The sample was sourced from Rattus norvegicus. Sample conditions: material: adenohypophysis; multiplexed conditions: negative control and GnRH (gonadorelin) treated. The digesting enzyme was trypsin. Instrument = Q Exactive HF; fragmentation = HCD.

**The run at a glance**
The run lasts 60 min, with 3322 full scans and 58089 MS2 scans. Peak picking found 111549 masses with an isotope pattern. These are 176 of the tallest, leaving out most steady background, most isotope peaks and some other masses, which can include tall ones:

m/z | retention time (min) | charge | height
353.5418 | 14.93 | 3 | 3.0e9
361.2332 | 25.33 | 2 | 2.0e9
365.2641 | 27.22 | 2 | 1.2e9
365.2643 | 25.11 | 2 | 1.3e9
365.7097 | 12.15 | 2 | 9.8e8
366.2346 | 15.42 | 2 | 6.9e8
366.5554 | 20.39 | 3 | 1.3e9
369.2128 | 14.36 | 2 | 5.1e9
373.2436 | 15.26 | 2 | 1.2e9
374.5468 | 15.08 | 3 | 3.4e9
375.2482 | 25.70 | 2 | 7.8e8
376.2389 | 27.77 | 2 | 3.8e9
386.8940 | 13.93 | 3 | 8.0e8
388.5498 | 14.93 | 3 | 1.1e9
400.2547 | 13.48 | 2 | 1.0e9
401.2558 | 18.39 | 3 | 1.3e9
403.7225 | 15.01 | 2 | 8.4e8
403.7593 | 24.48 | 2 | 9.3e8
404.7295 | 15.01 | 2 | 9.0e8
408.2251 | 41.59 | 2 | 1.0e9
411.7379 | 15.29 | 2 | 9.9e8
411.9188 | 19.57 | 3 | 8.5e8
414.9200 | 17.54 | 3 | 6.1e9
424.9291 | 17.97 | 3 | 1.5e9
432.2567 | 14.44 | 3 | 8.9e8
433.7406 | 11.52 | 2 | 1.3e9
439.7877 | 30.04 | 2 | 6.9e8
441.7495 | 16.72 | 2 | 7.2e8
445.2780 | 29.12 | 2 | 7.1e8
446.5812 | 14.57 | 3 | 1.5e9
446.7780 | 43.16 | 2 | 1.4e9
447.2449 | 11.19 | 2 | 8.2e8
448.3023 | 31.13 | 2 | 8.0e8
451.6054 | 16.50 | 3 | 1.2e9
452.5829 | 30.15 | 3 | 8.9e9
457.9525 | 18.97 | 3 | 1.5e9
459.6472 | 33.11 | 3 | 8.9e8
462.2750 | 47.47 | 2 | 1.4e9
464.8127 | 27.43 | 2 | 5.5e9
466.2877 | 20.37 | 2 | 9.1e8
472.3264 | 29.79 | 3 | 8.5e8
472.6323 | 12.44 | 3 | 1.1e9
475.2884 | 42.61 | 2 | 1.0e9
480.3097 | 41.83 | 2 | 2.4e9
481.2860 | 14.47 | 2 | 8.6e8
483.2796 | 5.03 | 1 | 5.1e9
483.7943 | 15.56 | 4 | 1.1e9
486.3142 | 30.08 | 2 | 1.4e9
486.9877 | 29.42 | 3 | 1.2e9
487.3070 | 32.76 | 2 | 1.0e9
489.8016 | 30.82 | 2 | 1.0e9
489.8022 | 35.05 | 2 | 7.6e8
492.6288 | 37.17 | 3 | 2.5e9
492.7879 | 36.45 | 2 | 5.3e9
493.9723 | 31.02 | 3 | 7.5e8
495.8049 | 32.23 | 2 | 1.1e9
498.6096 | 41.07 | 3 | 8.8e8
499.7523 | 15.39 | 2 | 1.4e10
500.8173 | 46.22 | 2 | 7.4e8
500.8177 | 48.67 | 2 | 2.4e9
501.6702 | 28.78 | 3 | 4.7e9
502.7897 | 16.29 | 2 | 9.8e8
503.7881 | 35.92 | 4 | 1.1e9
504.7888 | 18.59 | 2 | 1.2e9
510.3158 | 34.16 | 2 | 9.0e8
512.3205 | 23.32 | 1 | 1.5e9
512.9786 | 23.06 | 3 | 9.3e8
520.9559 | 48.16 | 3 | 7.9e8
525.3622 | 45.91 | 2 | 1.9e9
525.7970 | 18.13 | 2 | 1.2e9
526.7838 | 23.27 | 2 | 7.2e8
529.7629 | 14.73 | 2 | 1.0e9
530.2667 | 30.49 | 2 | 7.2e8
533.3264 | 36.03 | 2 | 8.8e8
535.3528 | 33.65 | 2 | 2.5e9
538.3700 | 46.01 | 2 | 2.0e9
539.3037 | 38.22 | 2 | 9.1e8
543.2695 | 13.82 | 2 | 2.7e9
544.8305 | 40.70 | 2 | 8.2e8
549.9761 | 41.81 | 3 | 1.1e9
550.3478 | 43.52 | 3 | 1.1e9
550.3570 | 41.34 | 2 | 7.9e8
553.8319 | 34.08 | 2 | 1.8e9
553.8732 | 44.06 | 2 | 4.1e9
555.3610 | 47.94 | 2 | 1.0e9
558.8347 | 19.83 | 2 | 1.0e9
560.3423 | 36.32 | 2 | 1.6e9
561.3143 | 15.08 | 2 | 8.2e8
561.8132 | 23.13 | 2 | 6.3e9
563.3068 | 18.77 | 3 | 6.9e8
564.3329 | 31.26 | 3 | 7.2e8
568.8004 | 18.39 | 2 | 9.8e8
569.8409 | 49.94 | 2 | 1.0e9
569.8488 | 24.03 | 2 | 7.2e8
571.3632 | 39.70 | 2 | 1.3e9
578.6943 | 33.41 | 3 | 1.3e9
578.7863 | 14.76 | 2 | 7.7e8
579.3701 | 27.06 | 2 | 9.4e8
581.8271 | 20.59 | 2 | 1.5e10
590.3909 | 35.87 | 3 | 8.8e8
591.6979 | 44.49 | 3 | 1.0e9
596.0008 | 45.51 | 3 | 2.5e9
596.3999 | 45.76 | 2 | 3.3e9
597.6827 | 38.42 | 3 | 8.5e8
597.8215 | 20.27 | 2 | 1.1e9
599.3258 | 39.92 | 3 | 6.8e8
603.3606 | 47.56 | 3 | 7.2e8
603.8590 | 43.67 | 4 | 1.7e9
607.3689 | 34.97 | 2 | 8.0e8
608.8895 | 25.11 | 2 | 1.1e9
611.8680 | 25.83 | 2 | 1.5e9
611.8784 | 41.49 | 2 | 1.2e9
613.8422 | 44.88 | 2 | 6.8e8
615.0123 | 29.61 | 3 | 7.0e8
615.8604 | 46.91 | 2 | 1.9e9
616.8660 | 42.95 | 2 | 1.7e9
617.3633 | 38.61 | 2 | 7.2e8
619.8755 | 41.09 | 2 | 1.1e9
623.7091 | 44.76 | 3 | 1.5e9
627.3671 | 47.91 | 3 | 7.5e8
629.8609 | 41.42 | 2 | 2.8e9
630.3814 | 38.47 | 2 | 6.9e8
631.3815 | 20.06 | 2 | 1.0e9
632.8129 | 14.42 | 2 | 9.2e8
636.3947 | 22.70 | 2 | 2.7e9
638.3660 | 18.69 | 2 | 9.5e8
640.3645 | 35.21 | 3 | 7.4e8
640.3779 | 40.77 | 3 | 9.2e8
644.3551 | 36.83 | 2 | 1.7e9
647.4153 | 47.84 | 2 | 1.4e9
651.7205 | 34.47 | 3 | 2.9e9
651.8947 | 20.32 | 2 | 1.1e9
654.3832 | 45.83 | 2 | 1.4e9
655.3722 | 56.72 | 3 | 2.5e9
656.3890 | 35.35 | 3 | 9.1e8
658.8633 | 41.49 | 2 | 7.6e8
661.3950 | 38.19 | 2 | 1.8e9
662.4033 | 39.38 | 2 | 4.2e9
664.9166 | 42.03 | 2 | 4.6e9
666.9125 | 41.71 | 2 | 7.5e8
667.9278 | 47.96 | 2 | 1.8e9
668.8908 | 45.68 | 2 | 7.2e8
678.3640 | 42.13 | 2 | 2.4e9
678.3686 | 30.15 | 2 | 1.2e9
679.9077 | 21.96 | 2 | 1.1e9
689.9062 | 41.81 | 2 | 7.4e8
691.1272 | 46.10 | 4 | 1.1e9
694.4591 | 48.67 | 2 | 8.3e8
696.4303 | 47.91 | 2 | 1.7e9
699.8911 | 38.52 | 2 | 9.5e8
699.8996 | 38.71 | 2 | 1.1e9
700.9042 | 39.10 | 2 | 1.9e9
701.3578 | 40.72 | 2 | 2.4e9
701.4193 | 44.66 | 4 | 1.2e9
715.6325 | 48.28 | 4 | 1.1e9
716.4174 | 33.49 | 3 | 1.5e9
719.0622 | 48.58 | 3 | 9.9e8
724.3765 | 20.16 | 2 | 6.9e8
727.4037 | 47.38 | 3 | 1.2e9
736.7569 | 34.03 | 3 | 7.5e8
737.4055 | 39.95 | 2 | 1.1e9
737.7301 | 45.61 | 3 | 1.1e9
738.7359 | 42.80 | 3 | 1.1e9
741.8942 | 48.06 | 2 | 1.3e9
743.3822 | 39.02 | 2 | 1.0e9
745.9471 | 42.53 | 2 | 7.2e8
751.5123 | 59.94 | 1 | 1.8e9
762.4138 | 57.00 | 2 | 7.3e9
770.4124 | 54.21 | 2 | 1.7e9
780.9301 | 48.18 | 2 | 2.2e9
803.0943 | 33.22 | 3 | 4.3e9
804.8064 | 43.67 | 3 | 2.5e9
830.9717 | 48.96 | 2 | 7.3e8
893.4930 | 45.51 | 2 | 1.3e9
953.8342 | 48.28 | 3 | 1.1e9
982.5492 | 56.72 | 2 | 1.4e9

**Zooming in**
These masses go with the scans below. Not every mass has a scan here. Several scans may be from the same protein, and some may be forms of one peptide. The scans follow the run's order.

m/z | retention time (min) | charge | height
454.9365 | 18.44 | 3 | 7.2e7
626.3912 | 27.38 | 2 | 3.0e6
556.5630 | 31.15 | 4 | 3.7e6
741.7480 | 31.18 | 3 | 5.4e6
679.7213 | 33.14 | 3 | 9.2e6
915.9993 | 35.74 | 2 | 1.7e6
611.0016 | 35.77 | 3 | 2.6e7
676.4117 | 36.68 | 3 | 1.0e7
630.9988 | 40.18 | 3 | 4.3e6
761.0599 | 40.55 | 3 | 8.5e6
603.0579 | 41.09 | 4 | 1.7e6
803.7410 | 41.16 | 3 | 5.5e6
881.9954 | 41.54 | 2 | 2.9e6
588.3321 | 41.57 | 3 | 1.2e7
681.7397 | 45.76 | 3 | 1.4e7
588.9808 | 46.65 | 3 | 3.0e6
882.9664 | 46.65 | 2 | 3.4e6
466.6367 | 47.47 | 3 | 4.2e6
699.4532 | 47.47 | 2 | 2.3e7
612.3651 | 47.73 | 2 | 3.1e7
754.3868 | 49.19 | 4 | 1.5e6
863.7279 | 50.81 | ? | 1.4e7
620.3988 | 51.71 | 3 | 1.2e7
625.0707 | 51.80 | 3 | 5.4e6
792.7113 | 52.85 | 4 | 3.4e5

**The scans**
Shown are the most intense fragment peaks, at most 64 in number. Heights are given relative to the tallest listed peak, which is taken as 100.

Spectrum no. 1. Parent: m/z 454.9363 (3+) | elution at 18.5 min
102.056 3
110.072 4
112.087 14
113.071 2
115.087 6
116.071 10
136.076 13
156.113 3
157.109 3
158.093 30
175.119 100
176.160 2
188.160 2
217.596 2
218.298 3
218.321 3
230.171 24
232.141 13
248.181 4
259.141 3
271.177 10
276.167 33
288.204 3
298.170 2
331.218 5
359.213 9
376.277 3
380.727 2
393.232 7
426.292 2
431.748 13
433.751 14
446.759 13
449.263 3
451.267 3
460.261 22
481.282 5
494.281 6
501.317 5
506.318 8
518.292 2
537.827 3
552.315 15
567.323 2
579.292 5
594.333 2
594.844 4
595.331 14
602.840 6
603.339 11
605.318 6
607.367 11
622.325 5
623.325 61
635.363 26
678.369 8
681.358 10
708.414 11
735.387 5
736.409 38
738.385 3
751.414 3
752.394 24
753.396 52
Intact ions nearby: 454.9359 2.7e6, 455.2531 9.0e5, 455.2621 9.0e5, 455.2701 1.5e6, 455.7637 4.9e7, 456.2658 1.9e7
Labelled peaks: 175.119 = y1 | 501.317 = y4 | 431.748 = b3^2+ | 481.282 = b4^2+ | 537.827 = b5^2+ | 594.844 = b6^2+ | 157.109 = y1-H2O | 158.093 = y1-NH3 | 449.263 = p-NH3^3+ | 112.087 = R-NH3 immonium | 230.171 = tag ion
Sequences that fit:
- (tmt)-K(tmt)C(cam)DVLNR | 0.35
Protein: Isoamyl acetate-hydrolyzing esterase 1 homolog (Iah1, Q711G3), if the peptide is right

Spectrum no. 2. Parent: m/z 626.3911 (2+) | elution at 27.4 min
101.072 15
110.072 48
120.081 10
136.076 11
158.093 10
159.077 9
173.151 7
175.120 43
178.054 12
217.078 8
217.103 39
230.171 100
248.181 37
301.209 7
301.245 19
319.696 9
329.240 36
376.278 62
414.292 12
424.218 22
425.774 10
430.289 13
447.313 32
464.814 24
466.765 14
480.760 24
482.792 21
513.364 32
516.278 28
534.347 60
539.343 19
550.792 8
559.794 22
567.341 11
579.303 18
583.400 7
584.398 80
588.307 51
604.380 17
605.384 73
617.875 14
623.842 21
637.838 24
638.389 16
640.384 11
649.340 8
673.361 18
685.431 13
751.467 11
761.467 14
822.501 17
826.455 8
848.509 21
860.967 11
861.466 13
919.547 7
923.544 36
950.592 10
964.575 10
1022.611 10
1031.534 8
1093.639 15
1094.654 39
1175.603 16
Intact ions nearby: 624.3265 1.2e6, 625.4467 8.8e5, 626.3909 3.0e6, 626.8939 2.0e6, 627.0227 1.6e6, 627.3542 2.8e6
Labelled peaks: 175.120 = y1 | 685.431 = y6 | 822.501 = y7 | 923.544 = y8 | 329.240 = b1 | 430.289 = b2 | 567.341 = b3 | 638.389 = b4 | 319.696 = b4^2+ | 751.467 = b5 | 425.774 = b6^2+ | 964.575 = b7 | 482.792 = b7^2+ | 539.343 = b8^2+ | 158.093 = y1-NH3 | 301.245 = a1 | 617.875 = p-NH3^2+ | 110.072 = H immonium | 230.171 = tag ion
Sequences that fit:
- (tmt)-VTHALVNIR | 0.99
Protein: RCG57700, isoform CRA_a (Armh3, A6JHK3)
Likely interfering peptide: (tmt)-RMENSLASGVASAK(tmt) [z=3] - 376.278 = y1 | 447.313 = y2 | 534.347 = y3 | 605.384 = y4 | 848.509 = y7 | 919.547 = y8 | 1175.603 = b9

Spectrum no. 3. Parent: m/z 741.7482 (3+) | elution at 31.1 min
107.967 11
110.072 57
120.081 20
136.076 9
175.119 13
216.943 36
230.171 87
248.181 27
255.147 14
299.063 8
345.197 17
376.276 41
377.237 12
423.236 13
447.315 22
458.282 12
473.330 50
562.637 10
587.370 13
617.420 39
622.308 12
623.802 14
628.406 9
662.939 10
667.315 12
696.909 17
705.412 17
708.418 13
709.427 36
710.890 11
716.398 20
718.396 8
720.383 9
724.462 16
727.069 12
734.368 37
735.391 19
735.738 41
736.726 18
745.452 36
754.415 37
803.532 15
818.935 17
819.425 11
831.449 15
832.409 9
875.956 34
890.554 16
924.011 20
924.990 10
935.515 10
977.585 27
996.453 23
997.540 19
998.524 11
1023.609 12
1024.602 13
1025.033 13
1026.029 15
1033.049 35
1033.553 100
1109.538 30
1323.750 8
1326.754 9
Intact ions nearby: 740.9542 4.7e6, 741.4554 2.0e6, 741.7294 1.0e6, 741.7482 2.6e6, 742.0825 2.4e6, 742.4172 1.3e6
Labelled peaks: 376.276 = y1 | 473.330 = y2 | 587.370 = y3 | 831.449 = y5 | 924.011 = y13^2+ | 377.237 = b1 | 734.368 = b5 | 696.909 = b9^2+ | 754.415 = b10^2+ | 818.935 = b11^2+ | 875.956 = b12^2+ | 735.738 = p-H2O^3+ | 120.081 = F immonium | 230.171 = tag ion
Sequences that fit:
- (tmt)-FGANDSTLK(tmt)DENPK(tmt) | 0.99
Protein: Isoamyl acetate-hydrolyzing esterase 1 homolog (Iah1, Q711G3)

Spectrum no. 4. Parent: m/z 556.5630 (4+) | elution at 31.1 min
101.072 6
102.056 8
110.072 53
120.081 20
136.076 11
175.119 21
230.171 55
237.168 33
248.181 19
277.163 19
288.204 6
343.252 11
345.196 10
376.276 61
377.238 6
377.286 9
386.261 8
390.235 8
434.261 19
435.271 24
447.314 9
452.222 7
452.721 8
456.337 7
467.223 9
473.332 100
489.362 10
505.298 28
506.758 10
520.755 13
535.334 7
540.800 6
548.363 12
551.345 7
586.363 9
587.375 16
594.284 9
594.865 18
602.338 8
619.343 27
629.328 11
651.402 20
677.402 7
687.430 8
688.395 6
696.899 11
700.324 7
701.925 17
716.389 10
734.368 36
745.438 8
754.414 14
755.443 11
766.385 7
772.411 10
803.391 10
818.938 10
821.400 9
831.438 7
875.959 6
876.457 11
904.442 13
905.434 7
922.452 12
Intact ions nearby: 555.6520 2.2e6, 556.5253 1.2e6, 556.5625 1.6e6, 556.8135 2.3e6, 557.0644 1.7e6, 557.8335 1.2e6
Same neutral mass as scan 3, in a different charge state and at about the same time. Recurring here: that scan's b9^2+, b10^2+, b11^2+, b12^2+, y1, y2, y3 and y5.
Labelled peaks: 376.276 = y1 | 473.332 = y2 | 237.168 = y2^2+ | 587.375 = y3 | 831.438 = y5 | 594.865 = y6^2+ | 651.402 = y7^2+ | 701.925 = y8^2+ | 745.438 = y9^2+ | 377.238 = b1 | 434.261 = b2 | 505.298 = b3 | 619.343 = b4 | 734.368 = b5 | 821.400 = b6 | 922.452 = b7 | 696.899 = b9^2+ | 754.414 = b10^2+ | 818.938 = b11^2+ | 875.959 = b12^2+ | 803.391 = b6-H2O | 904.442 = b7-H2O | 905.434 = b7-NH3 | 688.395 = b9-NH3^2+ | 602.338 = K(tmt)DE internal | 687.430 = TLK(tmt)D internal | 102.056 = E immonium | 120.081 = F immonium | 230.171 = tag ion | 876.457 = b12^2+ M+1
Sequences that fit:
- (tmt)-FGANDSTLK(tmt)DENPK(tmt) | 0.99
Protein: Isoamyl acetate-hydrolyzing esterase 1 homolog (Iah1, Q711G3)

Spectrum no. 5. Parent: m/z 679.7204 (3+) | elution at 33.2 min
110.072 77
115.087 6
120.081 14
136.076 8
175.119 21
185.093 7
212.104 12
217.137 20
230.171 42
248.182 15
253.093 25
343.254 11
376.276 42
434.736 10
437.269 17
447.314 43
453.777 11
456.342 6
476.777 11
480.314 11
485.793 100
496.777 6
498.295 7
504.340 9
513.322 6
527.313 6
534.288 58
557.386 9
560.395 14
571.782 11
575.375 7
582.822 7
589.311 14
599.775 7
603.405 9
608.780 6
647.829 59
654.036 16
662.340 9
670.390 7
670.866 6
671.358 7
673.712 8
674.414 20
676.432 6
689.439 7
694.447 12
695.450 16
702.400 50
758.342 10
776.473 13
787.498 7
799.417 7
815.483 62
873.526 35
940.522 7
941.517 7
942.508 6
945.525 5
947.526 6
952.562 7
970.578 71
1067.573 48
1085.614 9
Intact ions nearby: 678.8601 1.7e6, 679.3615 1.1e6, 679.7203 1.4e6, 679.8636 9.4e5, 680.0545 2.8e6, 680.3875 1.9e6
Labelled peaks: 376.276 = y1 | 447.314 = y2 | 560.395 = y3 | 689.439 = y4 | 776.473 = y5 | 873.526 = y6 | 437.269 = y6^2+ | 970.578 = y7 | 485.793 = y7^2+ | 1085.614 = y8 | 589.311 = b5 | 702.400 = b6 | 815.483 = b7 | 476.777 = b8^2+ | 1067.573 = b9 | 534.288 = b9^2+ | 952.562 = y7-H2O | 673.712 = p-H2O^3+ | 185.093 = PS internal | 253.093 = HD internal | 110.072 = H immonium | 230.171 = tag ion
Sequences that fit:
- (tmt)-GTSGGLLHDPPSEIAK(tmt) | 0.99
Protein: Divergent protein kinase domain 2A (Dipk2a, A0A0G2K1M5)

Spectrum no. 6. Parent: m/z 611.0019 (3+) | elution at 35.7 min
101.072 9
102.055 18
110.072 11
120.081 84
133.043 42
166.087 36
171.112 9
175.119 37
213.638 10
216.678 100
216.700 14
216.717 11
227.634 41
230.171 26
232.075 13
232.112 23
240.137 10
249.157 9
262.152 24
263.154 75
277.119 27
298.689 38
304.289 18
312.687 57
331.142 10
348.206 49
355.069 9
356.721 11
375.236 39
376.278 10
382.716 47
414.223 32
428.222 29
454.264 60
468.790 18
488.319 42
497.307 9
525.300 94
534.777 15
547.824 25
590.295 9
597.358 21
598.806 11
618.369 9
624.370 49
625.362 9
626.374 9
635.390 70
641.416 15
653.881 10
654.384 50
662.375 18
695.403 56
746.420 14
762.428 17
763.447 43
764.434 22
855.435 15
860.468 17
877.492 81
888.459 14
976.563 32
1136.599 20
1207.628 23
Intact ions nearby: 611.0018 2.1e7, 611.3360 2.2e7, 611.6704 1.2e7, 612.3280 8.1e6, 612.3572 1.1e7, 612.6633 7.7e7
Labelled peaks: 175.119 = y1 | 262.152 = y2 | 375.236 = y3 | 488.319 = y4 | 635.390 = y5 | 763.447 = y6 | 877.492 = y7 | 976.563 = y8 | 1136.599 = y9 | 1207.628 = y10 | 454.264 = b2 | 227.634 = b2^2+ | 525.300 = b3 | 263.154 = b3^2+ | 624.370 = b4 | 312.687 = b4^2+ | 695.403 = b5 | 348.206 = b5^2+ | 855.435 = b6 | 428.222 = b6^2+ | 534.777 = b8^2+ | 598.806 = b9^2+ | 618.369 = y5-NH3 | 746.420 = y6-NH3 | 860.468 = y7-NH3 | 590.295 = b9-NH3^2+ | 497.307 = a3 | 171.112 = AV internal | 232.075 = AC(cam) internal | 331.142 = VAC(cam) internal | 101.072 = Q immonium | 110.072 = H immonium | 120.081 = F immonium | 133.043 = C(cam) immonium | 230.171 = tag ion
Sequences that fit:
- (tmt)-SHAVAC(cam)VNQFIISR | 0.99
Protein: Transportin-1 (Tnpo1, F1LQP9)

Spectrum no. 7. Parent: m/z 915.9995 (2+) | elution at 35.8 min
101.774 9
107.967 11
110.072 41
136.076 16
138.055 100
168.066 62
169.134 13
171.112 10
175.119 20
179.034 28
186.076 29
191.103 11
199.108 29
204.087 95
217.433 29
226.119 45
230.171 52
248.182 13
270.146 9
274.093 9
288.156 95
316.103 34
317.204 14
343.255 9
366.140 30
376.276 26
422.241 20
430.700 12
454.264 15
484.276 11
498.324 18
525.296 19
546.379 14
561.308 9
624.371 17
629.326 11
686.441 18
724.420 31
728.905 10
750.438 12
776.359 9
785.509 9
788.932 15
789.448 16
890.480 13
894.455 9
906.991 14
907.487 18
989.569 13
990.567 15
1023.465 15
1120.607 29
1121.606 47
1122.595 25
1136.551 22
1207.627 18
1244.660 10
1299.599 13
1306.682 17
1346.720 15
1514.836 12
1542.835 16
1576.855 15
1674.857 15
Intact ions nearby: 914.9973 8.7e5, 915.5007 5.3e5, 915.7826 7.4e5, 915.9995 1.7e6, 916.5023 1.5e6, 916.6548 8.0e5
Same neutral mass as scan 6, at another charge and at about the same time. The peaks in common include that scan's b2, b3, b4, y1 and y10.
Labelled peaks: 175.119 = y1 | 1207.627 = y10 | 1306.682 = y11 | 317.204 = b1 | 454.264 = b2 | 525.296 = b3 | 624.371 = b4 | 906.991 = p-H2O^2+ | 907.487 = p-NH3^2+ | 110.072 = H immonium | 230.171 = tag ion
Sequences that fit:
- (tmt)-SHAVAC(cam)VNQFIISR | 0.90
Protein: Transportin-1 (Tnpo1, F1LQP9)

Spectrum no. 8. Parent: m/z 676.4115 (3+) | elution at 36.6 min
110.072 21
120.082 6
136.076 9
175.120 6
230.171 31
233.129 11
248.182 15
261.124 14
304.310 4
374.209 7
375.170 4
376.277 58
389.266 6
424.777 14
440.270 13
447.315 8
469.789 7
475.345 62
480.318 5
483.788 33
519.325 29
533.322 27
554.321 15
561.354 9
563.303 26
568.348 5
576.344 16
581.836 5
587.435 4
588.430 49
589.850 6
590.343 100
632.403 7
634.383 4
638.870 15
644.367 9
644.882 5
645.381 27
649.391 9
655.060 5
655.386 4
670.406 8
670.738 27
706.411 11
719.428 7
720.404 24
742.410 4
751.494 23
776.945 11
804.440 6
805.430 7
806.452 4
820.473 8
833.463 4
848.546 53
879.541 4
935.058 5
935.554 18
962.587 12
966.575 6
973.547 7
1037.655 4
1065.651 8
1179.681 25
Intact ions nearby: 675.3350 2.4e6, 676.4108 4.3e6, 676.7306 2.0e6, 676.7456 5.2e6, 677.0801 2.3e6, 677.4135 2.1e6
Labelled peaks: 376.277 = y1 | 475.345 = y2 | 588.430 = y3 | 751.494 = y4 | 848.546 = y5 | 424.777 = y5^2+ | 962.587 = y6 | 587.435 = b1 | 879.541 = b3 | 440.270 = b3^2+ | 966.575 = b4 | 483.788 = b4^2+ | 533.322 = b5^2+ | 1179.681 = b6 | 590.343 = b6^2+ | 638.870 = b7^2+ | 720.404 = b8^2+ | 776.945 = b9^2+ | 581.836 = b6-NH3^2+ | 670.406 = p-H2O^3+ | 670.738 = p-NH3^3+ | 233.129 = PY-CO internal | 261.124 = PY internal | 374.209 = PYI internal | 375.170 = NPY internal | 136.076 = Y immonium | 230.171 = tag ion
Sequences that fit:
- (tmt)-K(tmt)YESVNPYIVK(tmt) | 0.99
Protein: RCG57700, isoform CRA_a (Armh3, A6JHK3)

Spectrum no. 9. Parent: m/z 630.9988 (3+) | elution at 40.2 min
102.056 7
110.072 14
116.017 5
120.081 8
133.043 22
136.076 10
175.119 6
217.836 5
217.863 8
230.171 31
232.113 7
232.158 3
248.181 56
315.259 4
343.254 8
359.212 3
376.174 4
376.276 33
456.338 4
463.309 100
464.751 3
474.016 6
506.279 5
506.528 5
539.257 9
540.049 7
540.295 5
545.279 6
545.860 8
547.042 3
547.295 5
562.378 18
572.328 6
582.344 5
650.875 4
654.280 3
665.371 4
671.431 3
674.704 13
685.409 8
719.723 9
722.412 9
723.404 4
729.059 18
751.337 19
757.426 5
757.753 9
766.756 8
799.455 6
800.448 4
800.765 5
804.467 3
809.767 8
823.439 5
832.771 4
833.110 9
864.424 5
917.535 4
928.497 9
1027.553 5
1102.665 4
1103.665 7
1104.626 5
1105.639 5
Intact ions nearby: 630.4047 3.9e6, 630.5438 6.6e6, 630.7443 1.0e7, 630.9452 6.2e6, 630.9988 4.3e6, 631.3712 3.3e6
Labelled peaks: 175.119 = y1 | 539.257 = y4 | 654.280 = y5 | 751.337 = y6 | 376.174 = y6^2+ | 864.424 = y7 | 572.328 = b4 | 685.409 = b5 | 799.455 = b6 | 928.497 = b7 | 1027.553 = b8 | 102.056 = E immonium | 136.076 = Y immonium | 230.171 = tag ion
Sequences that fit:
- (tmt)-SGPTLNEVIPDSYNR | 0.90
Protein: AT hook containing transcription factor 1 (Ahctf1, A0A0G2K160)

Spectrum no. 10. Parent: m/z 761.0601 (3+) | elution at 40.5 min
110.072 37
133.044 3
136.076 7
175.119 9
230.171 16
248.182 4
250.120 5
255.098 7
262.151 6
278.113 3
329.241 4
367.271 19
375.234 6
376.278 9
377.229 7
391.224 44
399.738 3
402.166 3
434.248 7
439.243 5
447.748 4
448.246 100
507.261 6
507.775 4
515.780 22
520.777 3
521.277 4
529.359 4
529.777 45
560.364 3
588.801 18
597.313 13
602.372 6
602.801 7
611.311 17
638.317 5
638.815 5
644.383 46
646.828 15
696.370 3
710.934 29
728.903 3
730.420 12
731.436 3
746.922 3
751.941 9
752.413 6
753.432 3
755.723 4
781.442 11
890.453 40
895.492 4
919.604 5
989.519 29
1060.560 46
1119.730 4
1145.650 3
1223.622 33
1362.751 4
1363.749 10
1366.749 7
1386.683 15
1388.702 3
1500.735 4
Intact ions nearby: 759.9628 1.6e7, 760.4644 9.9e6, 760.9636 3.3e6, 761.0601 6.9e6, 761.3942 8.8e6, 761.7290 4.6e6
Labelled peaks: 175.119 = y1 | 262.151 = y2 | 375.234 = y3 | 730.420 = y6 | 890.453 = y7 | 989.519 = y8 | 1060.560 = y9 | 1223.622 = y10 | 1386.683 = y11 | 1500.735 = y12 | 329.241 = b1 | 529.359 = b3 | 644.383 = b4 | 781.442 = b5 | 391.224 = b5^2+ | 895.492 = b6 | 448.246 = b6^2+ | 529.777 = b7^2+ | 611.311 = b8^2+ | 646.828 = b9^2+ | 696.370 = b10^2+ | 439.243 = b6-H2O^2+ | 520.777 = b7-H2O^2+ | 602.801 = b8-NH3^2+ | 638.317 = b9-NH3^2+ | 250.120 = NY-CO internal | 278.113 = NY internal | 110.072 = H immonium | 133.044 = C(cam) immonium | 136.076 = Y immonium | 230.171 = tag ion | 521.277 = b7-H2O^2+ M+1 | 638.815 = b9-NH3^2+ M+1
Sequences that fit:
- (tmt)-VTVDHNYYAVC(cam)QNLLSR | 0.99
Protein: Divergent protein kinase domain 2A (Dipk2a, A0A0G2K1M5)

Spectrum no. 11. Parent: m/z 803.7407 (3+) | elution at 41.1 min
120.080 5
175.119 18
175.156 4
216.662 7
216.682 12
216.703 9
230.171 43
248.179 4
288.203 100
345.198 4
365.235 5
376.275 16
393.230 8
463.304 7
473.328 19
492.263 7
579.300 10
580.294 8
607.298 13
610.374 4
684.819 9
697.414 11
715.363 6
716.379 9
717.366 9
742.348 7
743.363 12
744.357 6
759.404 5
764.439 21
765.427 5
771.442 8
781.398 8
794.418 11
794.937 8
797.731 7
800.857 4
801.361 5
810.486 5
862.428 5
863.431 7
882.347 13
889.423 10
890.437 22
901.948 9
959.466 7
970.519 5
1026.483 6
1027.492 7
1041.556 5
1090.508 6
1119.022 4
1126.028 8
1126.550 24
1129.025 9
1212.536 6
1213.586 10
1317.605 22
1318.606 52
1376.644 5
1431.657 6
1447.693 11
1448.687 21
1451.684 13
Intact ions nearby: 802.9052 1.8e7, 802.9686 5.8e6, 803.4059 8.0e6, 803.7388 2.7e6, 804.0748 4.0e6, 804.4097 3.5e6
Labelled peaks: 376.275 = y1 | 463.304 = y2 | 610.374 = y3 | 697.414 = y4 | 810.486 = y5 | 970.519 = y6 | 1041.556 = y7 | 764.439 = y9^2+ | 901.948 = y11^2+ | 959.466 = y12^2+ | 492.263 = b2 | 607.298 = b3 | 882.347 = b5 | 684.819 = b7^2+ | 579.300 = a3 | 797.731 = p-H2O^3+ | 120.080 = F immonium | 230.171 = tag ion
Sequences that fit:
- (tmt)-FDDC(cam)DK(tmt)EAC(cam)LSFSK(tmt) | 0.99
Protein: Divergent protein kinase domain 2A (Dipk2a, A0A0G2K1M5)

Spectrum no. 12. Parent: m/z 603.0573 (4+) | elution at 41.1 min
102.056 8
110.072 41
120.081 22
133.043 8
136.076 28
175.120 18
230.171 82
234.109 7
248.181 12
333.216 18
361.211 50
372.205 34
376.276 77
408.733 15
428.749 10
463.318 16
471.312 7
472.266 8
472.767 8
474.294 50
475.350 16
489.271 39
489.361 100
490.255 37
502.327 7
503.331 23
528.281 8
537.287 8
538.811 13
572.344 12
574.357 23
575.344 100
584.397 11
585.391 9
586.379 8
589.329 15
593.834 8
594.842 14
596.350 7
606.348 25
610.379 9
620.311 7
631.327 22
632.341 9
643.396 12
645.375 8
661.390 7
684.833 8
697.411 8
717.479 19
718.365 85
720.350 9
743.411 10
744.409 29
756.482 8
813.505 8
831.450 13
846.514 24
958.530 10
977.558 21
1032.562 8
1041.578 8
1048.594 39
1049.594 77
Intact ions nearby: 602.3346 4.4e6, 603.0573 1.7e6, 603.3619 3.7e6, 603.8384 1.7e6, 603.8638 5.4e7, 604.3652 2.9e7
Same neutral mass as scan 11, in a different charge state and at about the same time. Shared peaks include scan 11's b7^2+, y1, y3 and y4.
Labelled peaks: 376.276 = y1 | 610.379 = y3 | 697.411 = y4 | 620.311 = b6^2+ | 684.833 = b7^2+ | 720.350 = b8^2+ | 102.056 = E immonium | 120.081 = F immonium | 133.043 = C(cam) immonium | 230.171 = tag ion
Sequences that fit:
- (tmt)-FDDC(cam)DK(tmt)EAC(cam)LSFSK(tmt) | 0.90
Protein: Divergent protein kinase domain 2A (Dipk2a, A0A0G2K1M5)

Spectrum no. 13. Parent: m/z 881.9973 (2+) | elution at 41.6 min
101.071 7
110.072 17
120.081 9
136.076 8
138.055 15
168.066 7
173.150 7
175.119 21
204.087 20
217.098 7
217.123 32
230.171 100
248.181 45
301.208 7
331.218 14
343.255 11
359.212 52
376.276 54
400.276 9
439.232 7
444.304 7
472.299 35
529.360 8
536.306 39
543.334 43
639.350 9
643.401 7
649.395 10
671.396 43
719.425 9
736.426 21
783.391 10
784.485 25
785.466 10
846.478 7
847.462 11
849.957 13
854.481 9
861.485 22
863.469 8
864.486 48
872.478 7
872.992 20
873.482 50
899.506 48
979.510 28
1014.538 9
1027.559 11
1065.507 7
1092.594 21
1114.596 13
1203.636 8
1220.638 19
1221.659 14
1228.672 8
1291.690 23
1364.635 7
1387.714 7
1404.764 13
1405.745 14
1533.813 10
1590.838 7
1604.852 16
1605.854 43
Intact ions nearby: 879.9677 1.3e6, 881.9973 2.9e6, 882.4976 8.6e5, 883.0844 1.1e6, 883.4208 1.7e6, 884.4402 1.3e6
Labelled peaks: 376.276 = y1 | 536.306 = y2 | 649.395 = y3 | 736.426 = y4 | 864.486 = y5 | 979.510 = y6 | 1092.594 = y7 | 1220.638 = y8 | 1291.690 = y9 | 1404.764 = y10 | 359.212 = b1 | 472.299 = b2 | 543.334 = b3 | 671.396 = b4 | 784.485 = b5 | 899.506 = b6 | 1027.559 = b7 | 1114.596 = b8 | 1387.714 = b10 | 846.478 = y5-H2O | 847.462 = y5-NH3 | 1203.636 = y8-NH3 | 331.218 = a1 | 444.304 = a2 | 643.401 = a4 | 872.992 = p-H2O^2+ | 873.482 = p-NH3^2+ | 101.071 = Q immonium | 230.171 = tag ion
Sequences that fit:
- (tmt)-ELAQLDQSIC(cam)K(tmt) | 0.99
Protein: Divergent protein kinase domain 2A (Dipk2a, A0A0G2K1M5)

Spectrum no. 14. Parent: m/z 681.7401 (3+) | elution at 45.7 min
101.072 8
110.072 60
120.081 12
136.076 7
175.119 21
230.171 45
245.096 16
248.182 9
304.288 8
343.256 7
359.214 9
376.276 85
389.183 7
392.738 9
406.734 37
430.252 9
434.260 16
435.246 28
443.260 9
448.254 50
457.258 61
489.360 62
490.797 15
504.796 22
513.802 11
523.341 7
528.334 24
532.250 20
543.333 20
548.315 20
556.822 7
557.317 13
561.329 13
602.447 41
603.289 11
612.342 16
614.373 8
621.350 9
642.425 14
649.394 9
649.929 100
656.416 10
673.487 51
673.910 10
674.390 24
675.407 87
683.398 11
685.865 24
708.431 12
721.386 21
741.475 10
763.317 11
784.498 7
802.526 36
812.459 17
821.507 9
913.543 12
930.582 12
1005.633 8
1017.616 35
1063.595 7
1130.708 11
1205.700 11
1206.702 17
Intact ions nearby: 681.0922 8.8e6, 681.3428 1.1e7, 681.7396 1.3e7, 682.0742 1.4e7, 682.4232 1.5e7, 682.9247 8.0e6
Labelled peaks: 376.276 = y1 | 489.360 = y2 | 602.447 = y3 | 673.487 = y4 | 802.526 = y5 | 930.582 = y6 | 1017.616 = y7 | 1130.708 = y8 | 528.334 = b3 | 675.407 = b4 | 812.459 = b5 | 406.734 = b5^2+ | 457.258 = b6^2+ | 513.802 = b7^2+ | 557.317 = b8^2+ | 621.350 = b9^2+ | 685.865 = b10^2+ | 721.386 = b11^2+ | 913.543 = y6-NH3 | 448.254 = b6-H2O^2+ | 504.796 = b7-H2O^2+ | 548.315 = b8-H2O^2+ | 612.342 = b9-H2O^2+ | 101.072 = Q immonium | 110.072 = H immonium | 120.081 = F immonium | 230.171 = tag ion
Sequences that fit:
- (tmt)-NLAFHTLSQEALLK(tmt) | 0.98
Protein: RCG57700, isoform CRA_a (Armh3, A6JHK3)
Likely interfering peptide: (tmt)-VMTIPYQPM(ox)PASSPVIC(cam)AGGQDR [z=4] - 175.119 = y1 | 532.250 = y5 | 561.329 = b3 | 603.289 = y6 | 763.317 = y7

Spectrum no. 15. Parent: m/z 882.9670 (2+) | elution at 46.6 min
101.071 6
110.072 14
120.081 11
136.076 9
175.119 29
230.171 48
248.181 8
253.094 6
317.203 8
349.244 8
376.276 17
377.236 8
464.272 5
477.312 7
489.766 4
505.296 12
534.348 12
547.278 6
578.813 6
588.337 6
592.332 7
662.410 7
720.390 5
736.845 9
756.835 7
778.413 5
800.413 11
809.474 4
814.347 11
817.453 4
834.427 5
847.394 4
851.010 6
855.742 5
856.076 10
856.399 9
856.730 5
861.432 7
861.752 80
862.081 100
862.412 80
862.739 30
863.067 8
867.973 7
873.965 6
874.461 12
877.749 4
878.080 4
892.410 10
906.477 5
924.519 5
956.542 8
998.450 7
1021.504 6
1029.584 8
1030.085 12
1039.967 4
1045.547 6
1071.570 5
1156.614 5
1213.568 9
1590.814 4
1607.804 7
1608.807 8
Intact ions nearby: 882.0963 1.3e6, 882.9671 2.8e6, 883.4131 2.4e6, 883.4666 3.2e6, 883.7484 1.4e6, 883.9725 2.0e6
Labelled peaks: 175.119 = y1 | 1045.547 = y10 | 317.203 = b1 | 464.272 = b2 | 592.332 = b3 | 720.390 = b4 | 834.427 = b6 | 1590.814 = b13 | 873.965 = p-H2O^2+ | 874.461 = p-NH3^2+ | 101.071 = Q immonium | 120.081 = F immonium | 230.171 = tag ion
Sequences that fit:
- (tmt)-SFQQGGWGTLLADR | 0.75
Protein: Isoamyl acetate-hydrolyzing esterase 1 homolog (Iah1, Q711G3), if the peptide is right

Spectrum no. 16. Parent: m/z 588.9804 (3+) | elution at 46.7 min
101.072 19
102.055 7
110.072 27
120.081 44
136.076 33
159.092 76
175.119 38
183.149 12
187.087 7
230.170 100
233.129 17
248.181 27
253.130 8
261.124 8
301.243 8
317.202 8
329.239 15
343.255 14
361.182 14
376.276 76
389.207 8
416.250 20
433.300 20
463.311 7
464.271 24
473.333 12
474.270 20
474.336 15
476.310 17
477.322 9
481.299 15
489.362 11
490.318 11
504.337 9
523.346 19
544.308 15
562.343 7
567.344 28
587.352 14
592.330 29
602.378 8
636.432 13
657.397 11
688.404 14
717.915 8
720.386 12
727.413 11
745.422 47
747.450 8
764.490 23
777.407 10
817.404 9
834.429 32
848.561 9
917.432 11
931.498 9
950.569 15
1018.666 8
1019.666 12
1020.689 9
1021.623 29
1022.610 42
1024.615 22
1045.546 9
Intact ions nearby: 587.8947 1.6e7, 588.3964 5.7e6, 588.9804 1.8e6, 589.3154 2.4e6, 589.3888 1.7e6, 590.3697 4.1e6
Labelled peaks: 175.119 = y1 | 361.182 = y3 | 474.270 = y4 | 587.352 = y5 | 688.404 = y6 | 745.422 = y7 | 931.498 = y8 | 1045.546 = y10 | 317.202 = b1 | 464.271 = b2 | 592.330 = b3 | 720.386 = b4 | 777.407 = b5 | 834.429 = b6 | 727.413 = y7-H2O | 817.404 = b6-NH3 | 101.072 = Q immonium | 120.081 = F immonium | 159.092 = W immonium | 230.170 = tag ion
Sequences that fit:
- (tmt)-SFQQGGWGTLLADR | 0.99
Protein: Isoamyl acetate-hydrolyzing esterase 1 homolog (Iah1, Q711G3)

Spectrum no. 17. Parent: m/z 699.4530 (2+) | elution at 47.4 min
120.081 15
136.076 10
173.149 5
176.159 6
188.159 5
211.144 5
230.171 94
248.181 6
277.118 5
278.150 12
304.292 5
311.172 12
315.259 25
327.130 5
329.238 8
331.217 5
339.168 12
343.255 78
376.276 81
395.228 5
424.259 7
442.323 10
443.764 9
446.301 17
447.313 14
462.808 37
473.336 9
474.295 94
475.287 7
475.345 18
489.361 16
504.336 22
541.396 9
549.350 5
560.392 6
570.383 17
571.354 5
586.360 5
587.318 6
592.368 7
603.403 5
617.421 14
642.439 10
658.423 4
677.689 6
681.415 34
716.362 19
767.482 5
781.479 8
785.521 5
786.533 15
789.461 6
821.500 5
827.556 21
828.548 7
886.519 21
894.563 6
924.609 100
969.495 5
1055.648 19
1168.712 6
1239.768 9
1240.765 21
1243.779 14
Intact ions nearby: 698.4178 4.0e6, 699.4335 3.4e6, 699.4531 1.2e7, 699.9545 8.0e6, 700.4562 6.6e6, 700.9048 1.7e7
Labelled peaks: 376.276 = y1 | 504.336 = y2 | 617.421 = y3 | 827.556 = y5 | 924.609 = y6 | 462.808 = y6^2+ | 1055.648 = y7 | 343.255 = b1 | 474.295 = b2 | 571.354 = b3 | 781.479 = b5 | 894.563 = b6 | 315.259 = a1 | 446.301 = a2 | 211.144 = PL internal | 230.171 = tag ion
Sequences that fit:
- (tmt)-LMPPLIQK(tmt) | 0.99
Protein: Transportin-1 (Tnpo1, F1LQP9)

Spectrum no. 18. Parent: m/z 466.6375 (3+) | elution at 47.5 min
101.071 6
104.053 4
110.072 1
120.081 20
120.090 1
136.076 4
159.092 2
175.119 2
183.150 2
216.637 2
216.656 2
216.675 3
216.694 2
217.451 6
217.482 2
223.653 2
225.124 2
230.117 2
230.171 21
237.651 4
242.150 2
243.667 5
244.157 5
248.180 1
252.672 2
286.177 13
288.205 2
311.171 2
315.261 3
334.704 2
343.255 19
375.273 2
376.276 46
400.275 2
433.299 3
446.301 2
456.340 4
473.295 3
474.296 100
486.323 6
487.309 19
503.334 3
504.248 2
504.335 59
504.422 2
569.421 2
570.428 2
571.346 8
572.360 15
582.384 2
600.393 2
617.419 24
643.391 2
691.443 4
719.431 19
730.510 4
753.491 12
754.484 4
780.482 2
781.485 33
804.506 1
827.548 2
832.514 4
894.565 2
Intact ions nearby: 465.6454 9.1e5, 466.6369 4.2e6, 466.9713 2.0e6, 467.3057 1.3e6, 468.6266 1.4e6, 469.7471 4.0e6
Same neutral mass as scan 17, at another charge and at about the same time. Shared peaks include scan 17's b1, b2, b3, b5, b6, y1, y2 and y3.
Labelled peaks: 376.276 = y1 | 504.335 = y2 | 252.672 = y2^2+ | 617.419 = y3 | 730.510 = y4 | 343.255 = b1 | 474.296 = b2 | 571.346 = b3 | 781.485 = b5 | 894.565 = b6 | 486.323 = y2-H2O | 487.309 = y2-NH3 | 244.157 = y2-NH3^2+ | 600.393 = y3-NH3 | 315.261 = a1 | 446.301 = a2 | 753.491 = a5 | 242.150 = IQ internal | 101.071 = Q immonium | 104.053 = M immonium | 230.171 = tag ion
Sequences that fit:
- (tmt)-LMPPLIQK(tmt) | 0.99
Protein: Transportin-1 (Tnpo1, F1LQP9)

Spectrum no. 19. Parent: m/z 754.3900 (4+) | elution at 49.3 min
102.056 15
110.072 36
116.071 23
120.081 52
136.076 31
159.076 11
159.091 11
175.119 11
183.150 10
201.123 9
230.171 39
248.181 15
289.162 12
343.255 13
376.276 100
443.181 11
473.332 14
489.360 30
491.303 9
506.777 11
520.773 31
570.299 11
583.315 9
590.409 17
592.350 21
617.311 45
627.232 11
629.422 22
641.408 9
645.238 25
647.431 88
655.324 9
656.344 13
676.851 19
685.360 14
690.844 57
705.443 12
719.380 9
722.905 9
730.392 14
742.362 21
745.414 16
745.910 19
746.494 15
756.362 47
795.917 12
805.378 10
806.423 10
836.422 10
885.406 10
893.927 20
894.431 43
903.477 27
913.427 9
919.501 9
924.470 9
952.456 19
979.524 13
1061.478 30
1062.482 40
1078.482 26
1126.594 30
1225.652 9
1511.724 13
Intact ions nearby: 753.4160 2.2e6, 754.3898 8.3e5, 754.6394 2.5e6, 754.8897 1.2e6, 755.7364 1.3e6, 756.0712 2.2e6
Labelled peaks: 376.276 = y1 | 489.360 = y2 | 590.409 = y3 | 647.431 = y4 | 746.494 = y5 | 617.311 = b9^2+ | 690.844 = b10^2+ | 1511.724 = b11 | 756.362 = b11^2+ | 1078.482 = b17^2+ | 629.422 = y4-H2O | 159.076 = GT internal | 443.181 = PSEE internal | 645.238 = PSEESD internal | 102.056 = E immonium | 110.072 = H immonium | 120.081 = F immonium | 136.076 = Y immonium | 230.171 = tag ion
Sequences that fit:
- (tmt)-AYLFAHDADFMPSEESDLVGTLK(tmt) | 0.90
Protein: Pre-rRNA-processing protein TSR1 homolog (Tsr1, D3ZEM8)

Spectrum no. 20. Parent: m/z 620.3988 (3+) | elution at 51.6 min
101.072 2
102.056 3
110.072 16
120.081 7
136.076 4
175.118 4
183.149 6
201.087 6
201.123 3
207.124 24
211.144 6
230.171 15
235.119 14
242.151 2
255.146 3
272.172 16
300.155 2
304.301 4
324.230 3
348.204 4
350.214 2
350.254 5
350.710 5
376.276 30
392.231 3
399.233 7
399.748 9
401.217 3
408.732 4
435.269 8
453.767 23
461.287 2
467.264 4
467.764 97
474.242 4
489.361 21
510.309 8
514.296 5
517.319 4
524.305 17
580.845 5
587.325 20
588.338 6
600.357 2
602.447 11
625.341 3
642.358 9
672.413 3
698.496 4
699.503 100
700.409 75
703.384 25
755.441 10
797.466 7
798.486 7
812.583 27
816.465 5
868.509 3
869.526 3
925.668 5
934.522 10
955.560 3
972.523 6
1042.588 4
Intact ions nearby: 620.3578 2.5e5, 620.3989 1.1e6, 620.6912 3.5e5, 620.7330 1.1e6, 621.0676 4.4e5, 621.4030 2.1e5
Labelled peaks: 376.276 = y1 | 489.361 = y2 | 602.447 = y3 | 699.503 = y4 | 350.254 = y4^2+ | 812.583 = y5 | 925.668 = y6 | 474.242 = b2 | 587.325 = b3 | 700.409 = b4 | 797.466 = b5 | 934.522 = b6 | 467.764 = b6^2+ | 524.305 = b7^2+ | 580.845 = b8^2+ | 672.413 = a4 | 183.149 = LP-CO internal | 207.124 = PH-CO internal | 211.144 = LP internal | 235.119 = PH internal | 324.230 = LLP internal | 348.204 = LPH internal | 461.287 = LLPH internal | 102.056 = E immonium | 110.072 = H immonium | 230.171 = tag ion
Sequences that fit:
- (tmt)-DELLPHILPLLK(tmt) | 0.99
Protein: Transportin-1 (Tnpo1, F1LQP9)
Likely interfering peptide: (tmt)-SSLADISSLLQIEPR [z=3] - 175.118 = y1 | 272.172 = y2 | 401.217 = y3 | 517.319 = b3 | 642.358 = y5 | 703.384 = b5 | 755.441 = y6 | 816.465 = b6 | 955.560 = y8 | 1042.588 = y9

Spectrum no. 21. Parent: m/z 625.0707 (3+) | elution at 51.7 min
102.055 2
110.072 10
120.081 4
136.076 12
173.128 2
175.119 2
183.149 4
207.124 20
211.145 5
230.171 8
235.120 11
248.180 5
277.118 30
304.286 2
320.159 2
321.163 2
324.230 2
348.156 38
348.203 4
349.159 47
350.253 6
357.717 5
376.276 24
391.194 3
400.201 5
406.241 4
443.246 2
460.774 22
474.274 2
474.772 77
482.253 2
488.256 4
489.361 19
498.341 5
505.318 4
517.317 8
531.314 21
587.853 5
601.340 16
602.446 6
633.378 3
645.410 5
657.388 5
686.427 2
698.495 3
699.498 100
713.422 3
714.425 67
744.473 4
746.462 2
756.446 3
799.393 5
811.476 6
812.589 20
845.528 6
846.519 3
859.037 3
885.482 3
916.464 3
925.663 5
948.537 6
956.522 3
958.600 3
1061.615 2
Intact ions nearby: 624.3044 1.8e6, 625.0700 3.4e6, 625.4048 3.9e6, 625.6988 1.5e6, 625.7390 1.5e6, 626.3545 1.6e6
Labelled peaks: 376.276 = y1 | 489.361 = y2 | 602.446 = y3 | 699.498 = y4 | 350.253 = y4^2+ | 812.589 = y5 | 925.663 = y6 | 488.256 = b2 | 601.340 = b3 | 714.425 = b4 | 811.476 = b5 | 948.537 = b6 | 474.772 = b6^2+ | 1061.615 = b7 | 531.314 = b7^2+ | 587.853 = b8^2+ | 686.427 = a4 | 183.149 = LP-CO internal | 207.124 = PH-CO internal | 211.145 = LP internal | 235.120 = PH internal | 324.230 = LLP internal | 348.203 = LPH internal | 102.055 = E immonium | 110.072 = H immonium | 230.171 = tag ion
Sequences that fit:
- (tmt)-EELLPHLLPLLK(tmt) | 0.99
Protein: a variant or close relative of Transportin-1 (Tnpo1, F1LQP9)

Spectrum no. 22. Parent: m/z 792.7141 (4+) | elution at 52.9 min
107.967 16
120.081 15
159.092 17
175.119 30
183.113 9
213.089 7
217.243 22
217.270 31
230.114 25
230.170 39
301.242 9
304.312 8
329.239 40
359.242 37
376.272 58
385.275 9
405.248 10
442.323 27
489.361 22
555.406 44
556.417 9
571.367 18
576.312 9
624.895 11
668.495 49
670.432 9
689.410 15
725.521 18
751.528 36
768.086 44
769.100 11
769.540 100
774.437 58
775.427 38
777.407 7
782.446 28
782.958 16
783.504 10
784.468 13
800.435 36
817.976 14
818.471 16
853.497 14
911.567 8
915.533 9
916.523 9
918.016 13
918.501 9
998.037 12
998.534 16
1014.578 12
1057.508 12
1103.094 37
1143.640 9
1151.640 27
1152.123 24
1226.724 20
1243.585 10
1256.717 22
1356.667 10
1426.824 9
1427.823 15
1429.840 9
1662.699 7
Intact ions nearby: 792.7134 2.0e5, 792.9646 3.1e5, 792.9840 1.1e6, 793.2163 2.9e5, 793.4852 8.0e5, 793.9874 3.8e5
Labelled peaks: 376.272 = y1 | 489.361 = y2 | 624.895 = y6^2+ | 689.410 = y7^2+ | 782.446 = y8^2+ | 817.976 = y9^2+ | 853.497 = y10^2+ | 918.016 = y11^2+ | 998.037 = y12^2+ | 1103.094 = y14^2+ | 1151.640 = y15^2+ | 768.086 = y15^3+ | 800.435 = y16^3+ | 329.239 = b1 | 442.323 = b2 | 555.406 = b3 | 668.495 = b4 | 769.540 = b5 | 751.528 = b5-H2O | 301.242 = a1 | 405.248 = PPPL internal | 159.092 = W immonium | 230.170 = tag ion | 818.471 = y9^2+ M+1 | 998.534 = y12^2+ M+1
Sequences that fit:
- (tmt)-VILITPPPLC(cam)EAAWEK(tmt)EC(cam)ILK(tmt) | 0.99
Protein: Isoamyl acetate-hydrolyzing esterase 1 homolog (Iah1, Q711G3)

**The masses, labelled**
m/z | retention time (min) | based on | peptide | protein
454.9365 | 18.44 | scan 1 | (tmt)-K(tmt)C(cam)DVLNR (only a guess) | Iah1, if the peptide is right
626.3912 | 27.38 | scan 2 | (tmt)-VTHALVNIR | Armh3
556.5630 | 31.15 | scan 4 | (tmt)-FGANDSTLK(tmt)DENPK(tmt) | Iah1
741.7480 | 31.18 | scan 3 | (tmt)-FGANDSTLK(tmt)DENPK(tmt) | Iah1
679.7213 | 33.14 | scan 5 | (tmt)-GTSGGLLHDPPSEIAK(tmt) | Dipk2a
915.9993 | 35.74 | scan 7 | (tmt)-SHAVAC(cam)VNQFIISR | Tnpo1
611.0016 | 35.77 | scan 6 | (tmt)-SHAVAC(cam)VNQFIISR | Tnpo1
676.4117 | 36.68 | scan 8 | (tmt)-K(tmt)YESVNPYIVK(tmt) | Armh3
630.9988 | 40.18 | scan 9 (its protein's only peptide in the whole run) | (tmt)-SGPTLNEVIPDSYNR | Ahctf1 (rests on one peptide)
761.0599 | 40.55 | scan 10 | (tmt)-VTVDHNYYAVC(cam)QNLLSR | Dipk2a
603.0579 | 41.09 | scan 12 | (tmt)-FDDC(cam)DK(tmt)EAC(cam)LSFSK(tmt) | Dipk2a
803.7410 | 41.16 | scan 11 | (tmt)-FDDC(cam)DK(tmt)EAC(cam)LSFSK(tmt) | Dipk2a
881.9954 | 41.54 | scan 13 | (tmt)-ELAQLDQSIC(cam)K(tmt) | Dipk2a
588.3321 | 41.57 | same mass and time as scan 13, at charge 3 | (tmt)-ELAQLDQSIC(cam)K(tmt) | Dipk2a
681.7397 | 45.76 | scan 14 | (tmt)-NLAFHTLSQEALLK(tmt) | Armh3
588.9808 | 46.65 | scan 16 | (tmt)-SFQQGGWGTLLADR | Iah1
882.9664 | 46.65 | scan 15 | (tmt)-SFQQGGWGTLLADR (uncertain) | Iah1, if the peptide is right
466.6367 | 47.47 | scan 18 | (tmt)-LMPPLIQK(tmt) | Tnpo1
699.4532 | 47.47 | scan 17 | (tmt)-LMPPLIQK(tmt) | Tnpo1
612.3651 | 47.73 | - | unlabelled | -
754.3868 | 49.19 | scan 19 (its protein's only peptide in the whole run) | (tmt)-AYLFAHDADFMPSEESDLVGTLK(tmt) | Tsr1 (rests on one peptide)
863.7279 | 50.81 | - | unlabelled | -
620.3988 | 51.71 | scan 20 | (tmt)-DELLPHILPLLK(tmt) | Tnpo1
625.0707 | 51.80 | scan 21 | (tmt)-EELLPHLLPLLK(tmt) | a variant or close relative of Tnpo1
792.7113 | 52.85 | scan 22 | (tmt)-VILITPPPLC(cam)EAAWEK(tmt)EC(cam)ILK(tmt) | Iah1

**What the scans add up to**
- Scans 2, 8 and 14: 3 peptides of RCG57700, isoform CRA_a (Armh3, A6JHK3). These scans cover residues 221-231, 586-594 and 670-683 of its 689 residues.
- Scans 3, 4, 16 and 22: 3 peptides of Isoamyl acetate-hydrolyzing esterase 1 homolog (Iah1, Q711G3). These scans cover residues 29-42, 86-99 and 128-148 of its 249 residues. Scans 1 and 15 may belong here too.
- Scans 5, 10, 11, 12 and 13: 4 peptides of Divergent protein kinase domain 2A (Dipk2a, A0A0G2K1M5). These scans cover residues 117-127, 334-347, 354-370 and 376-391 of its 430 residues.
- Scans 6, 7, 17, 18, 20 and 21: 4 peptides of Transportin-1 (Tnpo1, F1LQP9) or of its close relatives.